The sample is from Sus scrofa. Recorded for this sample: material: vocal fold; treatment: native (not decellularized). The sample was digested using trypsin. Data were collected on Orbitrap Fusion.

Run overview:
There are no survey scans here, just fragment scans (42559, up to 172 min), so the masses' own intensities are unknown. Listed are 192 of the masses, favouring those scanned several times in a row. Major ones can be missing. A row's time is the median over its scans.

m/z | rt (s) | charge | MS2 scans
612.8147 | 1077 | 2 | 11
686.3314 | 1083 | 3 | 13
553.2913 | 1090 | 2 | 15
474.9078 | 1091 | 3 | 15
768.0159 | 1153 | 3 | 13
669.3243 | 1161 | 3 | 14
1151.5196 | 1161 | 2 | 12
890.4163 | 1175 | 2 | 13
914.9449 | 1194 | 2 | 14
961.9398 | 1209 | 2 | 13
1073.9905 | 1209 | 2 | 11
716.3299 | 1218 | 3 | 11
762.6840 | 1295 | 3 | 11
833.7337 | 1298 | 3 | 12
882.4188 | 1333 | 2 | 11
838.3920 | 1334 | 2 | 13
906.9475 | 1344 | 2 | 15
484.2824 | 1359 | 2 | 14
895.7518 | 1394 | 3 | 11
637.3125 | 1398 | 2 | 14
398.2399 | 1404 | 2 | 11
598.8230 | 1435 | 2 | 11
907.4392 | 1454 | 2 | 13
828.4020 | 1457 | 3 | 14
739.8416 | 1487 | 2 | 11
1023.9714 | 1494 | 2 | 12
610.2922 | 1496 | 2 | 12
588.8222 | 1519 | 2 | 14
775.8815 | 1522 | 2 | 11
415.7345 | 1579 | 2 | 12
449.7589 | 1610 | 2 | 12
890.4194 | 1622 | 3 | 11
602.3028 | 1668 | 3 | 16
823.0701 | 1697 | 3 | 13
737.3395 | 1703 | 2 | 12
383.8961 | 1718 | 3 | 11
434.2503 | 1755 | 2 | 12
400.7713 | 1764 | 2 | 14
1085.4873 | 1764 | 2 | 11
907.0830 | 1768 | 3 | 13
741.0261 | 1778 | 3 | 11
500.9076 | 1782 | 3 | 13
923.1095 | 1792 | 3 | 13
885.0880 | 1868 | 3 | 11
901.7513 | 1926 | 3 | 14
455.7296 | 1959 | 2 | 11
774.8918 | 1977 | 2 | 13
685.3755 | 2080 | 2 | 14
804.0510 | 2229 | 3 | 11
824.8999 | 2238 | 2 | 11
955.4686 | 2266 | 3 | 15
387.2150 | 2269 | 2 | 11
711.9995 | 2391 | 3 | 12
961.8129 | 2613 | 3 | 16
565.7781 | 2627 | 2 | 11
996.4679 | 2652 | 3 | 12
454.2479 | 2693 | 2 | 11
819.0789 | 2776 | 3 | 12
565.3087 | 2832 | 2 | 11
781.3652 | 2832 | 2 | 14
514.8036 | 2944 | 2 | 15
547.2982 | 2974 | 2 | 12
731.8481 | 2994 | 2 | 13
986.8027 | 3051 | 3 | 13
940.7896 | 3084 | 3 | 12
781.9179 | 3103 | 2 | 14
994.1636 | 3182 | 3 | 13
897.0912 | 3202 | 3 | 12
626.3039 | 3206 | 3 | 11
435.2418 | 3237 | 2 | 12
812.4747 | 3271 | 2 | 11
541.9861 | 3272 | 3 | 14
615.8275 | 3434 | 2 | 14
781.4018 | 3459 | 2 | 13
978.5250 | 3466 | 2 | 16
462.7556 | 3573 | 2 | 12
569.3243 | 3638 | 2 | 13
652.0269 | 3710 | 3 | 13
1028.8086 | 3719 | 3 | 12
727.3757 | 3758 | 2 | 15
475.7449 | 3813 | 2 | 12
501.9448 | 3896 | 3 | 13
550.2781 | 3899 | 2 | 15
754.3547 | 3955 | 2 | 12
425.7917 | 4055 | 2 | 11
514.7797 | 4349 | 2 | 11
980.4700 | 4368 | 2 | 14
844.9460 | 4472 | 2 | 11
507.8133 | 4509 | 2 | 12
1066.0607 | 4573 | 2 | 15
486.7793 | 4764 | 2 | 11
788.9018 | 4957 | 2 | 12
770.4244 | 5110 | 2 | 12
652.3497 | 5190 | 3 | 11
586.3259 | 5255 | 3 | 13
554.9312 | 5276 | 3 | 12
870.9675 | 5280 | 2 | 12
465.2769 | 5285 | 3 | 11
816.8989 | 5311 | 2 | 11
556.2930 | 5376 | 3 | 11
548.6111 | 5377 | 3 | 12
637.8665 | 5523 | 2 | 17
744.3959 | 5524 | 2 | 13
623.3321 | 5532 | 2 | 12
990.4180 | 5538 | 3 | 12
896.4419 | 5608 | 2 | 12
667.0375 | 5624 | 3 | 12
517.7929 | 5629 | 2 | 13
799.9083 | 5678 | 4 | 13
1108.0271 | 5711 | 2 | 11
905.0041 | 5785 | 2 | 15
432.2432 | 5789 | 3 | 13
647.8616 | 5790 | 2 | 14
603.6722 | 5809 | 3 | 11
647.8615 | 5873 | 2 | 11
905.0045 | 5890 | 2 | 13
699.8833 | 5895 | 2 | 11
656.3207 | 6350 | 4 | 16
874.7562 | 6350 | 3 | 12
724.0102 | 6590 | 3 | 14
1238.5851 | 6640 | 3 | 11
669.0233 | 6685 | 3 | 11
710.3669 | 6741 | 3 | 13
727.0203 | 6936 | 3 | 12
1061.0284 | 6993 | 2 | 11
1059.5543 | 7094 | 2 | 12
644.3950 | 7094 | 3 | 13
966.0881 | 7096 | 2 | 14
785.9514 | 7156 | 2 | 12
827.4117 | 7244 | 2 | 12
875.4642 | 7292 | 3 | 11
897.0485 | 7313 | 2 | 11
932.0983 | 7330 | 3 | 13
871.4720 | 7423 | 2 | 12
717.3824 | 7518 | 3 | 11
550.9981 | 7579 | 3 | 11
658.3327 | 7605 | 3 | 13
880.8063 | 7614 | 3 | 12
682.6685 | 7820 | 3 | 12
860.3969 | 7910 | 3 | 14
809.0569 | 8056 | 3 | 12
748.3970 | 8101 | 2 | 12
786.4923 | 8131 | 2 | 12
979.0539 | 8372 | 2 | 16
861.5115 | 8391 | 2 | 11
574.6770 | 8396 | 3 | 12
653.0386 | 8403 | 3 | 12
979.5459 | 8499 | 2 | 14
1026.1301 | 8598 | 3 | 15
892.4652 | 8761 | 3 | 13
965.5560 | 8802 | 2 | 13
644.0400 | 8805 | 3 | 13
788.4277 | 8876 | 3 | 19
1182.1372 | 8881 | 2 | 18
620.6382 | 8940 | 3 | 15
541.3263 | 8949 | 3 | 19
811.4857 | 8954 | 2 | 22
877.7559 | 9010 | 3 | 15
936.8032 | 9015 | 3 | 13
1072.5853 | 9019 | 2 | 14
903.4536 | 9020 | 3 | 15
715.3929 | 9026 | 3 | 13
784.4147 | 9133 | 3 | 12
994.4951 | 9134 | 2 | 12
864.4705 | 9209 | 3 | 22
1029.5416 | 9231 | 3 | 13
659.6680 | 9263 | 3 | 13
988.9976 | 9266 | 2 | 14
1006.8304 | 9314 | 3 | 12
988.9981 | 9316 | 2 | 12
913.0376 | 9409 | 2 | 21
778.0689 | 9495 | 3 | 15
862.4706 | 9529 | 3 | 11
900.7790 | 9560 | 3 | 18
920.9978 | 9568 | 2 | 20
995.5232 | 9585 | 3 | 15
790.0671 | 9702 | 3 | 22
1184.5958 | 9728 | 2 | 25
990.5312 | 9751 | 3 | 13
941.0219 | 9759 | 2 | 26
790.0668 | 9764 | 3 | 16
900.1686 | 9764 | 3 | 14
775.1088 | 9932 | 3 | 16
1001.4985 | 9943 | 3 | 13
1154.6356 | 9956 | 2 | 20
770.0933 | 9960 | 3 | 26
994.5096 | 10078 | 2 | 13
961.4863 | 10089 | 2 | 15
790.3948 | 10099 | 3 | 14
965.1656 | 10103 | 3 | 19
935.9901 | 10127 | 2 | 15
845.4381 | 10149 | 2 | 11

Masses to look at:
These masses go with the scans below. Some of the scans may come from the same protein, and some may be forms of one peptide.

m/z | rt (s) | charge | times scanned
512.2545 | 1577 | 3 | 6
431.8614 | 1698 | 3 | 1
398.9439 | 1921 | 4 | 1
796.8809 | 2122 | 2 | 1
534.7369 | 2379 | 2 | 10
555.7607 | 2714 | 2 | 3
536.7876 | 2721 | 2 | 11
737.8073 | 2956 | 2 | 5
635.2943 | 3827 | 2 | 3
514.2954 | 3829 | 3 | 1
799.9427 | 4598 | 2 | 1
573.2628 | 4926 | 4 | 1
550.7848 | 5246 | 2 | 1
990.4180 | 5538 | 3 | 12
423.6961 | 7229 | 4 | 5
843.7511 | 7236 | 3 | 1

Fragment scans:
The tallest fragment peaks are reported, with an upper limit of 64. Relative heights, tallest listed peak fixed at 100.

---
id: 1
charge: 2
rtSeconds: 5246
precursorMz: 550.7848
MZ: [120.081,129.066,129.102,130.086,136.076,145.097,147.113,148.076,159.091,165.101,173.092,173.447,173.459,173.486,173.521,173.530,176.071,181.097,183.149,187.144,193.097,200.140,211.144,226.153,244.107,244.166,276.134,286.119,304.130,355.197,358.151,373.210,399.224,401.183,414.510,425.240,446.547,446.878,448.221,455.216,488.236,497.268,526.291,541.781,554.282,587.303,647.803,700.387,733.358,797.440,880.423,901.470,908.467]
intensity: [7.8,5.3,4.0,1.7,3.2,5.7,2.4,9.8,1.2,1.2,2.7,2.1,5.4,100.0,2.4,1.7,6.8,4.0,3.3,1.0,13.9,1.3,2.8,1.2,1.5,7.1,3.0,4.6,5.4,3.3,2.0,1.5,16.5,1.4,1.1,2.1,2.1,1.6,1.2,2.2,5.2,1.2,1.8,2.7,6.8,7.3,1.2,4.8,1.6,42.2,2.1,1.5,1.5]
Shortlist:
#1 (fo)-FQPLVDEPK	probable, 90%
Peak labels:
  147.113 y1
  244.166 y2
  373.210 y3
  488.236 y4
  587.303 y5
  700.387 y6
  797.440 y7
  399.224 y7²⁺
  176.071 b1
  304.130 b2
  401.183 b3
  129.102 y1-H2O
  130.086 y1-NH3
  226.153 y2-H2O
  355.197 y3-H2O
  908.467 y8-NH3
  286.119 b2-H2O
  148.076 a1
  276.134 a2
  541.781 p-H2O²⁺
  183.149 PL-CO internal
  211.144 PL internal
  425.240 PLVD internal
  554.282 PLVDE internal
  120.081 F immonium

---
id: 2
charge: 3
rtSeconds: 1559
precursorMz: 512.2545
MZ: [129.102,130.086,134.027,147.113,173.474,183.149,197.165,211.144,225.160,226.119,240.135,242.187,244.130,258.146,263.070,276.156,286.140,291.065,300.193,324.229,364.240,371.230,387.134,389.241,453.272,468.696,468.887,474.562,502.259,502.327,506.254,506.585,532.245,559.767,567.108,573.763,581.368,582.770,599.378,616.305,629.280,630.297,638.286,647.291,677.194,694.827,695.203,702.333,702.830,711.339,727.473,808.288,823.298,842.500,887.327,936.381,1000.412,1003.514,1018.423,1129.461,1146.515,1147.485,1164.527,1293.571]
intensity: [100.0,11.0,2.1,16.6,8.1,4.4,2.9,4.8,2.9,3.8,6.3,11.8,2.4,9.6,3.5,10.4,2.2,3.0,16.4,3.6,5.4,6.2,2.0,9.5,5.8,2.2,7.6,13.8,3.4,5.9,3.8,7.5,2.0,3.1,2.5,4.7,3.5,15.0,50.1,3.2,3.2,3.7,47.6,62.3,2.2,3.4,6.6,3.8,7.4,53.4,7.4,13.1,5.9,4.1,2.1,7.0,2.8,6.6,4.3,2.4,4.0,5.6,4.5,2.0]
Shortlist:
#1 LKEC(cm)C(cm)DKPLLEK	secure, 99%
Peak labels:
  147.113 y1
  276.156 y2
  389.241 y3
  502.327 y4
  599.378 y5
  300.193 y5²⁺
  727.473 y6
  364.240 y6²⁺
  842.500 y7
  1003.514 y8
  502.259 y8²⁺
  1164.527 y9
  582.770 y9²⁺
  1293.571 y10
  647.291 y10²⁺
  711.339 y11²⁺
  474.562 y11³⁺
  242.187 b2
  371.230 b3
  532.245 b4
  808.288 b6
  936.381 b7
  468.696 b7²⁺
  1146.515 b9
  573.763 b9²⁺
  694.827 b11²⁺
  129.102 y1-H2O
  130.086 y1-NH3
  258.146 y2-H2O
  581.368 y5-H2O
  638.286 y10-H2O²⁺
  702.333 y11-H2O²⁺
  702.830 y11-NH3²⁺
  225.160 b2-NH3
  506.254 p-H2O³⁺
  506.585 p-NH3³⁺
  183.149 PL-CO internal
  211.144 PL internal
  244.130 DK internal
  263.070 EC(cm)-CO internal
  291.065 EC(cm) internal
  324.229 PLL internal
  453.272 PLLE internal
  567.108 EC(cm)C(cm)D internal

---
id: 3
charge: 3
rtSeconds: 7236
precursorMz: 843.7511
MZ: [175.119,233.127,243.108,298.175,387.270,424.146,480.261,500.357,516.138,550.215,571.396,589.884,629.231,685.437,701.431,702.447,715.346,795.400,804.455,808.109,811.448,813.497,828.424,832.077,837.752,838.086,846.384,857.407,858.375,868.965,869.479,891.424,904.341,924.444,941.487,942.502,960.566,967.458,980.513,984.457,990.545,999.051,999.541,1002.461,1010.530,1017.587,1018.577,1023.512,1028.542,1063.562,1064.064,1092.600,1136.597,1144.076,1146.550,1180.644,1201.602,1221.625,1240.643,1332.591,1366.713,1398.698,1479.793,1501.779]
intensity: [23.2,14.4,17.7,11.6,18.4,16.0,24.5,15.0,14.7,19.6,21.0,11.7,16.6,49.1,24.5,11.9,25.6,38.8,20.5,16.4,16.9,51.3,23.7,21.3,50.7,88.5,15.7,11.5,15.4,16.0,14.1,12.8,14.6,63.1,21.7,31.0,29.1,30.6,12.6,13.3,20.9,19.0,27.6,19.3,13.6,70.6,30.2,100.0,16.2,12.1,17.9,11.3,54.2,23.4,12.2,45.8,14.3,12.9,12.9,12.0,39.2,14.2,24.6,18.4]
Shortlist:
#1 QNC(cm)ELFEKLGEYGFQNALIVR	secure, 99%
Peak labels:
  175.119 y1
  387.270 y3
  500.357 y4
  571.396 y5
  685.437 y6
  813.497 y7
  960.566 y8
  1017.587 y9
  1180.644 y10
  1366.713 y12
  1479.793 y13
  804.455 y14²⁺
  868.965 y15²⁺
  942.502 y16²⁺
  999.051 y17²⁺
  1063.562 y18²⁺
  1144.076 y19²⁺
  243.108 b2
  990.545 y17-NH3²⁺
  516.138 b4-NH3
  629.231 b5-NH3
  904.341 b7-H2O
  1332.591 b11-NH3
  837.752 p-H2O³⁺
  838.086 p-NH3³⁺
  1064.064 y18²⁺ 13C

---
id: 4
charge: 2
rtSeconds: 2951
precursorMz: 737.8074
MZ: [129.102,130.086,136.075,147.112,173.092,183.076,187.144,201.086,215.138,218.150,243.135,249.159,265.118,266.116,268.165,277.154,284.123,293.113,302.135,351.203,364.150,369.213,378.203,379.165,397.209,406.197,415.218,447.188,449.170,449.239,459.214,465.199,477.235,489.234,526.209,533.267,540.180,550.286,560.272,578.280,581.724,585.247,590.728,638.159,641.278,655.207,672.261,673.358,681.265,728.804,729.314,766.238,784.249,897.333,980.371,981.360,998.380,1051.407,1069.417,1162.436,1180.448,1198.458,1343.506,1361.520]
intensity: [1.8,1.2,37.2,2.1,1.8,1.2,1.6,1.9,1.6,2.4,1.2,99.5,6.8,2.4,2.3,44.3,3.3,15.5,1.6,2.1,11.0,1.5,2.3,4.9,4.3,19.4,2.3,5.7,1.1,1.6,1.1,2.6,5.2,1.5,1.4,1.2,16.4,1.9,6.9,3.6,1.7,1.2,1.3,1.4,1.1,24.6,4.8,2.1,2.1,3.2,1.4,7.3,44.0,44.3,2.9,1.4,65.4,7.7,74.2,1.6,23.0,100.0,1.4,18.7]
Shortlist:
#1 IYEATLEDC(cm)C(cm)AK	uncertain, 50%
#2 LYEATLEDC(cm)C(cm)AK	uncertain, 50%
The I/L forms fit the peaks equally well.
Peak labels, assuming the first:
  147.112 y1
  218.150 y2
  379.165 y3
  540.180 y4
  655.207 y5
  784.249 y6
  897.333 y7
  449.170 y7²⁺
  998.380 y8
  1069.417 y9
  1198.458 y10
  1361.520 y11
  681.265 y11²⁺
  277.154 b2
  406.197 b3
  477.235 b4
  578.280 b5
  129.102 y1-H2O
  130.086 y1-NH3
  766.238 y6-H2O
  980.371 y8-H2O
  981.360 y8-NH3
  1051.407 y9-H2O
  526.209 y9-H2O²⁺
  1180.448 y10-H2O
  590.728 y10-H2O²⁺
  1343.506 y11-H2O
  672.261 y11-H2O²⁺
  560.272 b5-H2O
  673.358 b6-H2O
  249.159 a2
  378.203 a3
  449.239 a4
  550.286 a5
  728.804 p-H2O²⁺
  173.092 AT internal
  183.076 EA-H2O internal
  187.144 TL-CO internal
  201.086 EA internal
  215.138 TL internal
  243.135 LE internal
  265.118 YE-CO internal
  284.123 EAT-H2O internal
  293.113 YE internal
  302.135 EAT internal
  364.150 YEA internal
  415.218 EATL internal
  465.199 YEAT internal
  136.075 Y immonium

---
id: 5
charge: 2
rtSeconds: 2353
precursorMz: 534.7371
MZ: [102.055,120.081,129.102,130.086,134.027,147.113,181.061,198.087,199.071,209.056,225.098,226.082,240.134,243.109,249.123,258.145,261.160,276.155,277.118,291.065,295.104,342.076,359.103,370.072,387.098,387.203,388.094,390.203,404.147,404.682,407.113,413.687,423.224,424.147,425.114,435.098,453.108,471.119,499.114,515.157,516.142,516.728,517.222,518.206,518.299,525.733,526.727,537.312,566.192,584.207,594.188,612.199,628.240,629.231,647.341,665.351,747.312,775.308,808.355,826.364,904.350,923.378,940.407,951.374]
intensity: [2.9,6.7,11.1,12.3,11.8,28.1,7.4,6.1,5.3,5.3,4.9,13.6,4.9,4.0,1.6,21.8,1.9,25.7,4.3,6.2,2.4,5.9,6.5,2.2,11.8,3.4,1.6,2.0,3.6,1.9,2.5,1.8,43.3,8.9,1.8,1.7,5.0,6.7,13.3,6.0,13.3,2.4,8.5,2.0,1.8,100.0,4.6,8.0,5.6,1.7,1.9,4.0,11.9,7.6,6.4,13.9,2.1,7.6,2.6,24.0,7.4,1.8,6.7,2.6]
Shortlist:
#1 QNC(cm)ELFEK	secure, 99%
Peak labels:
  147.113 y1
  276.155 y2
  423.224 y3
  665.351 y5
  826.364 y6
  413.687 y6²⁺
  940.407 y7
  243.109 b2
  129.102 y1-H2O
  130.086 y1-NH3
  258.145 y2-H2O
  518.299 y4-H2O
  647.341 y5-H2O
  808.355 y6-H2O
  404.682 y6-H2O²⁺
  923.378 y7-NH3
  225.098 b2-H2O
  226.082 b2-NH3
  387.098 b3-NH3
  515.157 b4-H2O
  516.142 b4-NH3
  628.240 b5-H2O
  775.308 b6-H2O
  904.350 b7-H2O
  525.733 p-H2O²⁺
  249.123 FE-CO internal
  261.160 LF internal
  277.118 FE internal
  291.065 C(cm)E internal
  390.203 ELF internal
  404.147 C(cm)EL internal
  102.055 E immonium
  120.081 F immonium

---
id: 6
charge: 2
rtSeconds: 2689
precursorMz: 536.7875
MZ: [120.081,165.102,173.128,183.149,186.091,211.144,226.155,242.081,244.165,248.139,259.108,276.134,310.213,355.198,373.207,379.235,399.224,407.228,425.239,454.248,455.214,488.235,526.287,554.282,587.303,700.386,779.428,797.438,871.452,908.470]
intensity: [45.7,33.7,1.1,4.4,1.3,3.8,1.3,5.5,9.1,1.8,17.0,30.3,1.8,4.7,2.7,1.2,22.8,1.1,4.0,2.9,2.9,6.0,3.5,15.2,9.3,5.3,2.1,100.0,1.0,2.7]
Compared with scan 1, this peptide measures about 27.99 Da lighter. The peaks in common include that scan's y2, y3, y4, y5, y6, y7 and y7²⁺. Moved by the same mass: scan 1's b2 to 276.134.
Shortlist:
#1 FQPLVDEPK	secure, 99%
Peak labels:
  244.165 y2
  373.207 y3
  488.235 y4
  587.303 y5
  700.386 y6
  797.438 y7
  399.224 y7²⁺
  276.134 b2
  226.155 y2-H2O
  355.198 y3-H2O
  779.428 y7-H2O
  908.470 y8-NH3
  454.248 y8-H2O²⁺
  259.108 b2-NH3
  248.139 a2
  183.149 PL-CO internal
  211.144 PL internal
  310.213 PLV internal
  425.239 PLVD internal
  554.282 PLVDE internal
  120.081 F immonium

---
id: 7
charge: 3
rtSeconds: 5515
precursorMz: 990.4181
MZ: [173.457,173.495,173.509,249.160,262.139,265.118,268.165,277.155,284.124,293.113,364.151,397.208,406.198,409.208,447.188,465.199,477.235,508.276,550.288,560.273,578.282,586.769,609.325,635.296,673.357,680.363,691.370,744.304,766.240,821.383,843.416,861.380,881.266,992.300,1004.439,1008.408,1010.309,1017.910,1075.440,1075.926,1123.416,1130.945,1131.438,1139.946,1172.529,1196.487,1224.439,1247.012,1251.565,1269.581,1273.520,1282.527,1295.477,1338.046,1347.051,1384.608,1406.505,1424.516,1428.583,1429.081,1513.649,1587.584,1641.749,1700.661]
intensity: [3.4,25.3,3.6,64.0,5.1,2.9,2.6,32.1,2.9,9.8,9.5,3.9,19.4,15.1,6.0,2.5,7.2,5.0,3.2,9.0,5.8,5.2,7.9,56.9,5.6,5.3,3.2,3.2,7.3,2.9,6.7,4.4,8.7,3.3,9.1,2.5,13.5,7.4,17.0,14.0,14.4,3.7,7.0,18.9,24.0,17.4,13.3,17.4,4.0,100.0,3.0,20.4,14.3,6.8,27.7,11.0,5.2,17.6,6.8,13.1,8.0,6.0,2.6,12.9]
Shortlist:
#1 IYEATLEDC(cm)C(cm)AKEDPPAC(cm)YATVFDK	uncertain, 50%
#2 LYEATLEDC(cm)C(cm)AKEDPPAC(cm)YATVFDK	uncertain, 50%
The I/L forms fit the peaks equally well.
Peak labels, assuming the first:
  262.139 y2
  409.208 y3
  508.276 y4
  609.325 y5
  680.363 y6
  1004.439 y8
  1172.529 y10
  586.769 y10²⁺
  1269.581 y11
  635.296 y11²⁺
  1384.608 y12
  1513.649 y13
  1641.749 y14
  821.383 y14²⁺
  1017.910 y17²⁺
  1139.946 y19²⁺
  1196.487 y20²⁺
  1247.012 y21²⁺
  1282.527 y22²⁺
  1347.051 y23²⁺
  1428.583 y24²⁺
  277.155 b2
  406.198 b3
  477.235 b4
  578.282 b5
  691.370 b6
  1700.661 b14
  1251.565 y11-H2O
  1130.945 y19-H2O²⁺
  1131.438 y19-NH3²⁺
  1273.520 y22-H2O²⁺
  1338.046 y23-H2O²⁺
  560.273 b5-H2O
  673.357 b6-H2O
  249.160 a2
  550.288 a5
  265.118 YE-CO internal
  293.113 YE internal
  364.151 YEA internal
  465.199 YEAT internal
  1429.081 y24²⁺ 13C

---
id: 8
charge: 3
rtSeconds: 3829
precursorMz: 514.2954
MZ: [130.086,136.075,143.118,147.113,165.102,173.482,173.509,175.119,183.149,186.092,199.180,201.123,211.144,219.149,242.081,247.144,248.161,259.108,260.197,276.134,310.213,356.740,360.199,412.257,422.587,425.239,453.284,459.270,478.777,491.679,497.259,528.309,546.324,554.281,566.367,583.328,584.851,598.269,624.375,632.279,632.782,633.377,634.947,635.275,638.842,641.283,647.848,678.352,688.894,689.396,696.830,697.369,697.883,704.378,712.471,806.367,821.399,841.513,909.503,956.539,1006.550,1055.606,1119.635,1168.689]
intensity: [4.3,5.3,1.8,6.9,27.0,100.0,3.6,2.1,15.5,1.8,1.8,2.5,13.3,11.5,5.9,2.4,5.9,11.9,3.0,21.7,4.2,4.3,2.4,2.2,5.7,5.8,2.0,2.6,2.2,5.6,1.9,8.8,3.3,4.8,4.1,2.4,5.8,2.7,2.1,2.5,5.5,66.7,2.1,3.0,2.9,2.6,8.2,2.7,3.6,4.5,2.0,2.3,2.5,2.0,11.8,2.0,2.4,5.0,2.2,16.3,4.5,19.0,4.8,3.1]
Relative to scan 6, this peptide measures about 468.30 Da heavier. Recurring here: scan 6's b2. Moved by the same mass: that scan's y2 to 712.471 (y6 here), y3 to 841.513 (y7 here), y4 to 956.539 (y8 here), y5 to 1055.606 (y9 here), y6 to 1168.689 (y10 here).
Shortlist:
#1 FQPLVDEPKNLIK	secure, 99%
Peak labels:
  147.113 y1
  260.197 y2
  712.471 y6
  356.740 y6²⁺
  841.513 y7
  956.539 y8
  478.777 y8²⁺
  1055.606 y9
  528.309 y9²⁺
  1168.689 y10
  584.851 y10²⁺
  633.377 y11²⁺
  422.587 y11³⁺
  276.134 b2
  697.883 b12²⁺
  130.086 y1-NH3
  412.257 y7-H2O²⁺
  624.375 y11-H2O²⁺
  259.108 b2-NH3
  310.213 PLV internal
  425.239 PLVD internal
  453.284 PKNL internal
  554.281 PLVDE internal
  566.367 PKNLI internal

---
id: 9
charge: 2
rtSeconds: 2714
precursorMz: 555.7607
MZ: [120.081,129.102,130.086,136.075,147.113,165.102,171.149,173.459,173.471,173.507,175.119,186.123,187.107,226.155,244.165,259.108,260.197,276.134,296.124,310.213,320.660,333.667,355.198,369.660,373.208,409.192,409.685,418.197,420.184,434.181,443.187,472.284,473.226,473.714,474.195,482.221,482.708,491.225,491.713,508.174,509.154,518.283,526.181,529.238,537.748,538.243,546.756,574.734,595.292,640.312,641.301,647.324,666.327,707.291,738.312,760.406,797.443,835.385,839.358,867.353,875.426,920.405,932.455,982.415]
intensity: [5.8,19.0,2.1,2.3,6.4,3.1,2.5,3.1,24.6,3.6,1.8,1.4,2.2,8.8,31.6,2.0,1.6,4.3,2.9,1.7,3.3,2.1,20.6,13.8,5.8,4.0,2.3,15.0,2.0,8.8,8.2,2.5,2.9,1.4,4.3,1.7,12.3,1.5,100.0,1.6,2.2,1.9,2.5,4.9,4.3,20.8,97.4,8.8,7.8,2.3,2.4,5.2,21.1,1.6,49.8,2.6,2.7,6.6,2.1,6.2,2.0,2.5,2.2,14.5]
Relative to scan 6, this peptide measures about 37.95 Da heavier. The peaks in common include scan 6's b2, y2 and y3. Shifted by that mass, divided by the ion's charge: that scan's y4 to 526.181, y7 to 835.385, y7²⁺ to 418.197.
Shortlist:
#1 FQPLVDEPK, carrying a calcium ion in place of two protons (+37.947 Da) at an undetermined site	probable, 90%
Peak labels:
  147.113 y1
  244.165 y2
  373.208 y3
  526.181 y4
  835.385 y7
  418.197 y7²⁺
  482.221 y8²⁺
  276.134 b2
  738.312 b6
  867.353 b7
  129.102 y1-H2O
  130.086 y1-NH3
  226.155 y2-H2O
  355.198 y3-H2O
  508.174 y4-H2O
  509.154 y4-NH3
  409.192 y7-H2O²⁺
  409.685 y7-NH3²⁺
  473.226 y8-H2O²⁺
  473.714 y8-NH3²⁺
  259.108 b2-NH3
  839.358 a7
  546.756 p-H2O²⁺
  310.213 PLV internal
  120.081 F immonium

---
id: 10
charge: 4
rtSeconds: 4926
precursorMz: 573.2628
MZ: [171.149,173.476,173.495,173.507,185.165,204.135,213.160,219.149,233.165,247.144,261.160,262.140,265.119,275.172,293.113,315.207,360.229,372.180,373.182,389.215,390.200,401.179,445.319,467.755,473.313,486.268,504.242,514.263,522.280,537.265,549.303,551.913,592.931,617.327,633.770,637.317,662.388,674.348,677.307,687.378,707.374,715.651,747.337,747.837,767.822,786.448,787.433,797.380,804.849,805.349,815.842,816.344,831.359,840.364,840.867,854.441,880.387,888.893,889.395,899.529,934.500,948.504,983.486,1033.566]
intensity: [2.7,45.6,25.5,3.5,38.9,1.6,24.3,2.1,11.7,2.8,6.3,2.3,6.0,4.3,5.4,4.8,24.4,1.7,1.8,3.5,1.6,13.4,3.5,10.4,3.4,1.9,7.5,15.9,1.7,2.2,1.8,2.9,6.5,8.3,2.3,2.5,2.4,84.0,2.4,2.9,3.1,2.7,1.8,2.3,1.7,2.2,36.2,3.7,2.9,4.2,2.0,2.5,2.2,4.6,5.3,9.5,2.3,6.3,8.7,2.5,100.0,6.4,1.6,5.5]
Shortlist:
#1 RDELPADLNPLEHDFVEDK plus a calcium ion in place of two protons (+37.947 Da), site not determined	uncertain, 40%
Peak labels:
  262.140 y2
  637.317 y5
  633.770 y10²⁺
  747.337 y12²⁺
  804.849 y13²⁺
  840.364 y14²⁺
  888.893 y15²⁺
  592.931 y15³⁺
  401.179 b3
  514.263 b4
  797.380 b7
  551.913 b14³⁺
  831.359 y14-H2O²⁺
  880.387 y15-NH3²⁺
  504.242 b9-NH3²⁺
  373.182 a3
  486.268 a4
  747.837 y12²⁺ 13C
  805.349 y13²⁺ 13C
  840.867 y14²⁺ 13C
  889.395 y15²⁺ 13C

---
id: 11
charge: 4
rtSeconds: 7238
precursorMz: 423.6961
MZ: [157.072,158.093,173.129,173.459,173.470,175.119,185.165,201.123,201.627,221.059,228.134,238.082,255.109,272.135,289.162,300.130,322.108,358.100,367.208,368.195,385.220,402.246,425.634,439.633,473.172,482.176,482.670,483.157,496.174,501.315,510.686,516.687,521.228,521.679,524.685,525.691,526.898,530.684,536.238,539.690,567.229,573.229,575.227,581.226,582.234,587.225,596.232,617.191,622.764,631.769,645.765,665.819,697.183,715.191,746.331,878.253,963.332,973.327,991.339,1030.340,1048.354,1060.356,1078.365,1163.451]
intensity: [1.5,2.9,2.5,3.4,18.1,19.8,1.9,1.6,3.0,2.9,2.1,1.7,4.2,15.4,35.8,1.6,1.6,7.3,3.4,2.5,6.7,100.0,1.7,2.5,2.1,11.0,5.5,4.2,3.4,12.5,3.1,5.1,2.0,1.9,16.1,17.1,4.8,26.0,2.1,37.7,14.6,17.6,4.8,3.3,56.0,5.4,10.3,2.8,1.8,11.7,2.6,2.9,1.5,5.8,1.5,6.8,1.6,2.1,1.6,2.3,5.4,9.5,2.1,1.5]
Shortlist:
#1 LSC(cm)AEDYLSLVLNR plus a calcium ion in place of two protons (+37.947 Da), site not determined	probable, 90%
Peak labels:
  175.119 y1
  289.162 y2
  402.246 y3
  201.627 y3²⁺
  501.315 y4
  665.819 y11²⁺
  746.331 y12²⁺
  201.123 b2
  715.191 b6
  878.253 b7
  991.339 b8
  1078.365 b9
  158.093 y1-NH3
  272.135 y2-NH3
  385.220 y3-NH3
  697.183 b6-H2O
  973.327 b8-H2O
  1060.356 b9-H2O
  173.129 a2
  228.134 LN internal

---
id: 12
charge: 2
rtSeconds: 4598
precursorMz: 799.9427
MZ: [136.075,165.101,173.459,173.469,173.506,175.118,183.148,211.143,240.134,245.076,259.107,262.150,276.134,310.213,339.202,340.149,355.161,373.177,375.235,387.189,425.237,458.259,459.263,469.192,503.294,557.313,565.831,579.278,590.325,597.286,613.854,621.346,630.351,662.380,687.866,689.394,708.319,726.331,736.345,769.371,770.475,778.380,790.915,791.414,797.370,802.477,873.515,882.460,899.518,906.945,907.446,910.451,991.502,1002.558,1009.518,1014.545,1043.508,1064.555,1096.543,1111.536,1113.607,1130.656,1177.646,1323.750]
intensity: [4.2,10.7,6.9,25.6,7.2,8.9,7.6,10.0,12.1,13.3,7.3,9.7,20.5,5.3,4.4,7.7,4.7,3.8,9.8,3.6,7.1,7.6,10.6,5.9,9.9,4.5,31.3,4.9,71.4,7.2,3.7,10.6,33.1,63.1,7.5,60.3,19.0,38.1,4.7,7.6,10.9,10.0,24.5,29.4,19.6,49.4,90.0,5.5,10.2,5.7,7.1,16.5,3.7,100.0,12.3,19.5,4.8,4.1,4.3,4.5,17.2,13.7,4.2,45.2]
Compared with scan 8, this peptide measures about 58.01 Da heavier. Recurring here: scan 8's b2. Moved by the same mass, divided by the ion's charge: that scan's y6 to 770.475, y7 to 899.518, y8 to 1014.545, y9 to 1113.607, y9²⁺ to 557.313.
Shortlist:
#1 FQPLVDEPK(cm)NLIK	favoured, 65%
Peak labels:
  770.475 y6
  899.518 y7
  1014.545 y8
  1113.607 y9
  557.313 y9²⁺
  613.854 y10²⁺
  1323.750 y11
  662.380 y11²⁺
  276.134 b2
  259.107 b2-NH3
  310.213 PLV internal
  339.202 QPL internal
  425.237 PLVD internal

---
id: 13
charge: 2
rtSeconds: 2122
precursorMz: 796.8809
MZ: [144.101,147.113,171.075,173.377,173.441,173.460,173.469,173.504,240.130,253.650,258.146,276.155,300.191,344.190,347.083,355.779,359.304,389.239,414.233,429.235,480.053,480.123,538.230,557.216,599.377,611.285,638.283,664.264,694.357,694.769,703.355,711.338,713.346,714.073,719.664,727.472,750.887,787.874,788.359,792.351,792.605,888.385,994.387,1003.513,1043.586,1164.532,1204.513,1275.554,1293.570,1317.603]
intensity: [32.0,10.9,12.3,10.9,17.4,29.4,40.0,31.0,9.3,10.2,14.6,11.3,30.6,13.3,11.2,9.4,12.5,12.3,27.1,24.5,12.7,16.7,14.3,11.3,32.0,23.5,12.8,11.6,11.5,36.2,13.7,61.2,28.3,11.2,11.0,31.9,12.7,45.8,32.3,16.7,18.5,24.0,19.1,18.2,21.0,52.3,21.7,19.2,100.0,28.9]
Compared with scan 2, the neutral mass is about 58.01 Da heavier. Shared peaks include that scan's y1, y2, y3, y5, y6, y8, y9 and y10. Shifted by that mass: scan 2's b2 to 300.191, b3 to 429.235, b7 to 994.387, b9 to 1204.513.
Shortlist:
#1 LK(cm)EC(cm)C(cm)DKPLLEK	uncertain, 50%
Peak labels:
  147.113 y1
  276.155 y2
  389.239 y3
  599.377 y5
  727.472 y6
  1003.513 y8
  1164.532 y9
  1293.570 y10
  300.191 b2
  429.235 b3
  994.387 b7
  1204.513 b9
  1317.603 b10
  258.146 y2-H2O
  1275.554 y10-H2O
  638.283 y10-H2O²⁺
  787.874 p-H2O²⁺

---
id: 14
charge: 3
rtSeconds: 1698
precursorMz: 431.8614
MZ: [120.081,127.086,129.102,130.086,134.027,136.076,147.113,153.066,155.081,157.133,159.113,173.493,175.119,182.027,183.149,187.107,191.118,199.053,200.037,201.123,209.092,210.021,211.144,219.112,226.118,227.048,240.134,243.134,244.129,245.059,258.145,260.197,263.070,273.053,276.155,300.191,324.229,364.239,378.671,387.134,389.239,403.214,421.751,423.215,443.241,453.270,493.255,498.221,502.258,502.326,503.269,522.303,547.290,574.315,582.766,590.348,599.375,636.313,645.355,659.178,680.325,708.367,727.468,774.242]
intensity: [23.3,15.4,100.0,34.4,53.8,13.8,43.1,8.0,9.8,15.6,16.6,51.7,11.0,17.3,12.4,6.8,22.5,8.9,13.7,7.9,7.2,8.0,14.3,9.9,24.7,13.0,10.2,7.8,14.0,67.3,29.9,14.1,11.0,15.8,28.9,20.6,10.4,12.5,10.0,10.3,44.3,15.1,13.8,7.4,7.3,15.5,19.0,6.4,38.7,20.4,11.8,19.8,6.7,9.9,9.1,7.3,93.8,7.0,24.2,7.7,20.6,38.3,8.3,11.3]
Compared with scan 2, this peptide measures about 241.18 Da lighter. The peaks in common include that scan's y3, y4, y5, y5²⁺, y6, y6²⁺, y8²⁺ and y9²⁺.
Shortlist:
#1 EC(cm)C(cm)DKPLLEK	secure, 99%
Peak labels:
  147.113 y1
  276.155 y2
  389.239 y3
  502.326 y4
  599.375 y5
  300.191 y5²⁺
  727.468 y6
  364.239 y6²⁺
  421.751 y7²⁺
  502.258 y8²⁺
  582.766 y9²⁺
  129.102 y1-H2O
  130.086 y1-NH3
  258.145 y2-H2O
  493.255 y8-H2O²⁺
  273.053 b2-H2O
  774.242 b6-H2O
  263.070 a2
  324.229 PLL internal
  453.270 PLLE internal

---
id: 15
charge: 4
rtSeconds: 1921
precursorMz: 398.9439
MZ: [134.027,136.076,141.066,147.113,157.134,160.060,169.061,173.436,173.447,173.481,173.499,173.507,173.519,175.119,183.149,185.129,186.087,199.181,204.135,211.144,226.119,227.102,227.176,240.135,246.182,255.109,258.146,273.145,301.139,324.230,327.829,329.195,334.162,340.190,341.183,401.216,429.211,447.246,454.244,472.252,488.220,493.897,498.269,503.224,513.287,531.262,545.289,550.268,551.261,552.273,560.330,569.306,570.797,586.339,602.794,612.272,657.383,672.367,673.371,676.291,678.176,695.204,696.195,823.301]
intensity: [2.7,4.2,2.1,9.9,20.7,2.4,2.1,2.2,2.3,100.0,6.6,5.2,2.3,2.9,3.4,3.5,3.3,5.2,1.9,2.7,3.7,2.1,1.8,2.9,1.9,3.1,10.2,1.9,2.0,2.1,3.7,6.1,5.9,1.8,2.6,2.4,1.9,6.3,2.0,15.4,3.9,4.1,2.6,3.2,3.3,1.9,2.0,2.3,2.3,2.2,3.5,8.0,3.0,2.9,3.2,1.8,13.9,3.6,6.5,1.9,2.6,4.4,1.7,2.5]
Shortlist: not identified

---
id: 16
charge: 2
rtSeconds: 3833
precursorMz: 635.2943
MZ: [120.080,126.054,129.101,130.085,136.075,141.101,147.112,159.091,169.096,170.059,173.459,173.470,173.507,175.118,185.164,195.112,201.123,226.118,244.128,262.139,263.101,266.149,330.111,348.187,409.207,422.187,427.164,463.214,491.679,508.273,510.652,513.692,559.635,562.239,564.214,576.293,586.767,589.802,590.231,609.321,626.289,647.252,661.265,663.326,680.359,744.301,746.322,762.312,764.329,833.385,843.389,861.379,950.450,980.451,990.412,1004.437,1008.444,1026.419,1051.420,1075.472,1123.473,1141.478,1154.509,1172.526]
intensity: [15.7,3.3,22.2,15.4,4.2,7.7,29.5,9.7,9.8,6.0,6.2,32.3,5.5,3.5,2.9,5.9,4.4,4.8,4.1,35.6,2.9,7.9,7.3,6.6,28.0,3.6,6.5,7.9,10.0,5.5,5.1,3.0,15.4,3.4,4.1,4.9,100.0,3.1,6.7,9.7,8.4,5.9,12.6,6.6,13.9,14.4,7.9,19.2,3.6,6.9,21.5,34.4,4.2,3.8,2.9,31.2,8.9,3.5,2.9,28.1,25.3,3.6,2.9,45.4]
Shortlist:
#1 PPAC(cm)YATVFDK	secure, 99%
Peak labels:
  147.112 y1
  262.139 y2
  409.207 y3
  508.273 y4
  609.321 y5
  680.359 y6
  1004.437 y8
  1075.472 y9
  1172.526 y10
  586.767 y10²⁺
  195.112 b2
  266.149 b3
  427.164 b4
  590.231 b5
  661.265 b6
  762.312 b7
  861.379 b8
  1008.444 b9
  1123.473 b10
  129.101 y1-H2O
  130.085 y1-NH3
  244.128 y2-H2O
  1154.509 y10-H2O
  744.301 b7-H2O
  833.385 a8
  980.451 a9
  626.289 p-H2O²⁺
  141.101 PA-CO internal
  169.096 PA internal
  201.123 TV internal
  263.101 FD internal
  330.111 PAC(cm) internal
  463.214 TVFD internal
  564.214 PAC(cm)YA internal
  120.080 F immonium
  136.075 Y immonium

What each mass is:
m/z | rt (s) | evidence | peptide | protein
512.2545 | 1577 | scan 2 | LKEC(cm)C(cm)DKPLLEK | ALB
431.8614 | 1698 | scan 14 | EC(cm)C(cm)DKPLLEK | ALB
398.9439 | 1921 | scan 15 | unlabelled | -
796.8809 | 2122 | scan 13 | LK(cm)EC(cm)C(cm)DKPLLEK (uncertain) | ALB, if the peptide is right
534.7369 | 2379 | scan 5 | QNC(cm)ELFEK | ALB
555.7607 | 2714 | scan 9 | FQPLVDEPK plus a calcium ion in place of two protons (+37.947 Da), site not determined | ALB
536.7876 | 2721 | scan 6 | FQPLVDEPK | ALB
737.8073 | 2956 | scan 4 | IYEATLEDC(cm)C(cm)AK (I or L uncertain) | ALB
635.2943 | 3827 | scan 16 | PPAC(cm)YATVFDK | ALB
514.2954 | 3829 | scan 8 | FQPLVDEPKNLIK | ALB
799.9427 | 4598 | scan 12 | FQPLVDEPK(cm)NLIK (uncertain) | ALB, if the peptide is right
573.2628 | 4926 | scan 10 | RDELPADLNPLEHDFVEDK + a calcium ion in place of two protons (+37.947 Da) (site open) (only a guess) | ALB, if the peptide is right
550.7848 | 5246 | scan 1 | (fo)-FQPLVDEPK | ALB
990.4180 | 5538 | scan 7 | IYEATLEDC(cm)C(cm)AKEDPPAC(cm)YATVFDK (I or L uncertain) | ALB
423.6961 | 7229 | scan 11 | LSC(cm)AEDYLSLVLNR, carrying a calcium ion in place of two protons (+37.947 Da) at an undetermined site | ALB
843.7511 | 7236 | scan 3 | QNC(cm)ELFEKLGEYGFQNALIVR | ALB

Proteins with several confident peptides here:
- Scans 1, 2, 3, 4, 5, 6, 7, 8, 9, 11, 14 and 16: 10 peptides of Albumin (ALB, P08835). These scans cover residues 298-309, 375-433 and 469-482 of its 607 residues. Scans 10, 12 and 13 may belong here too.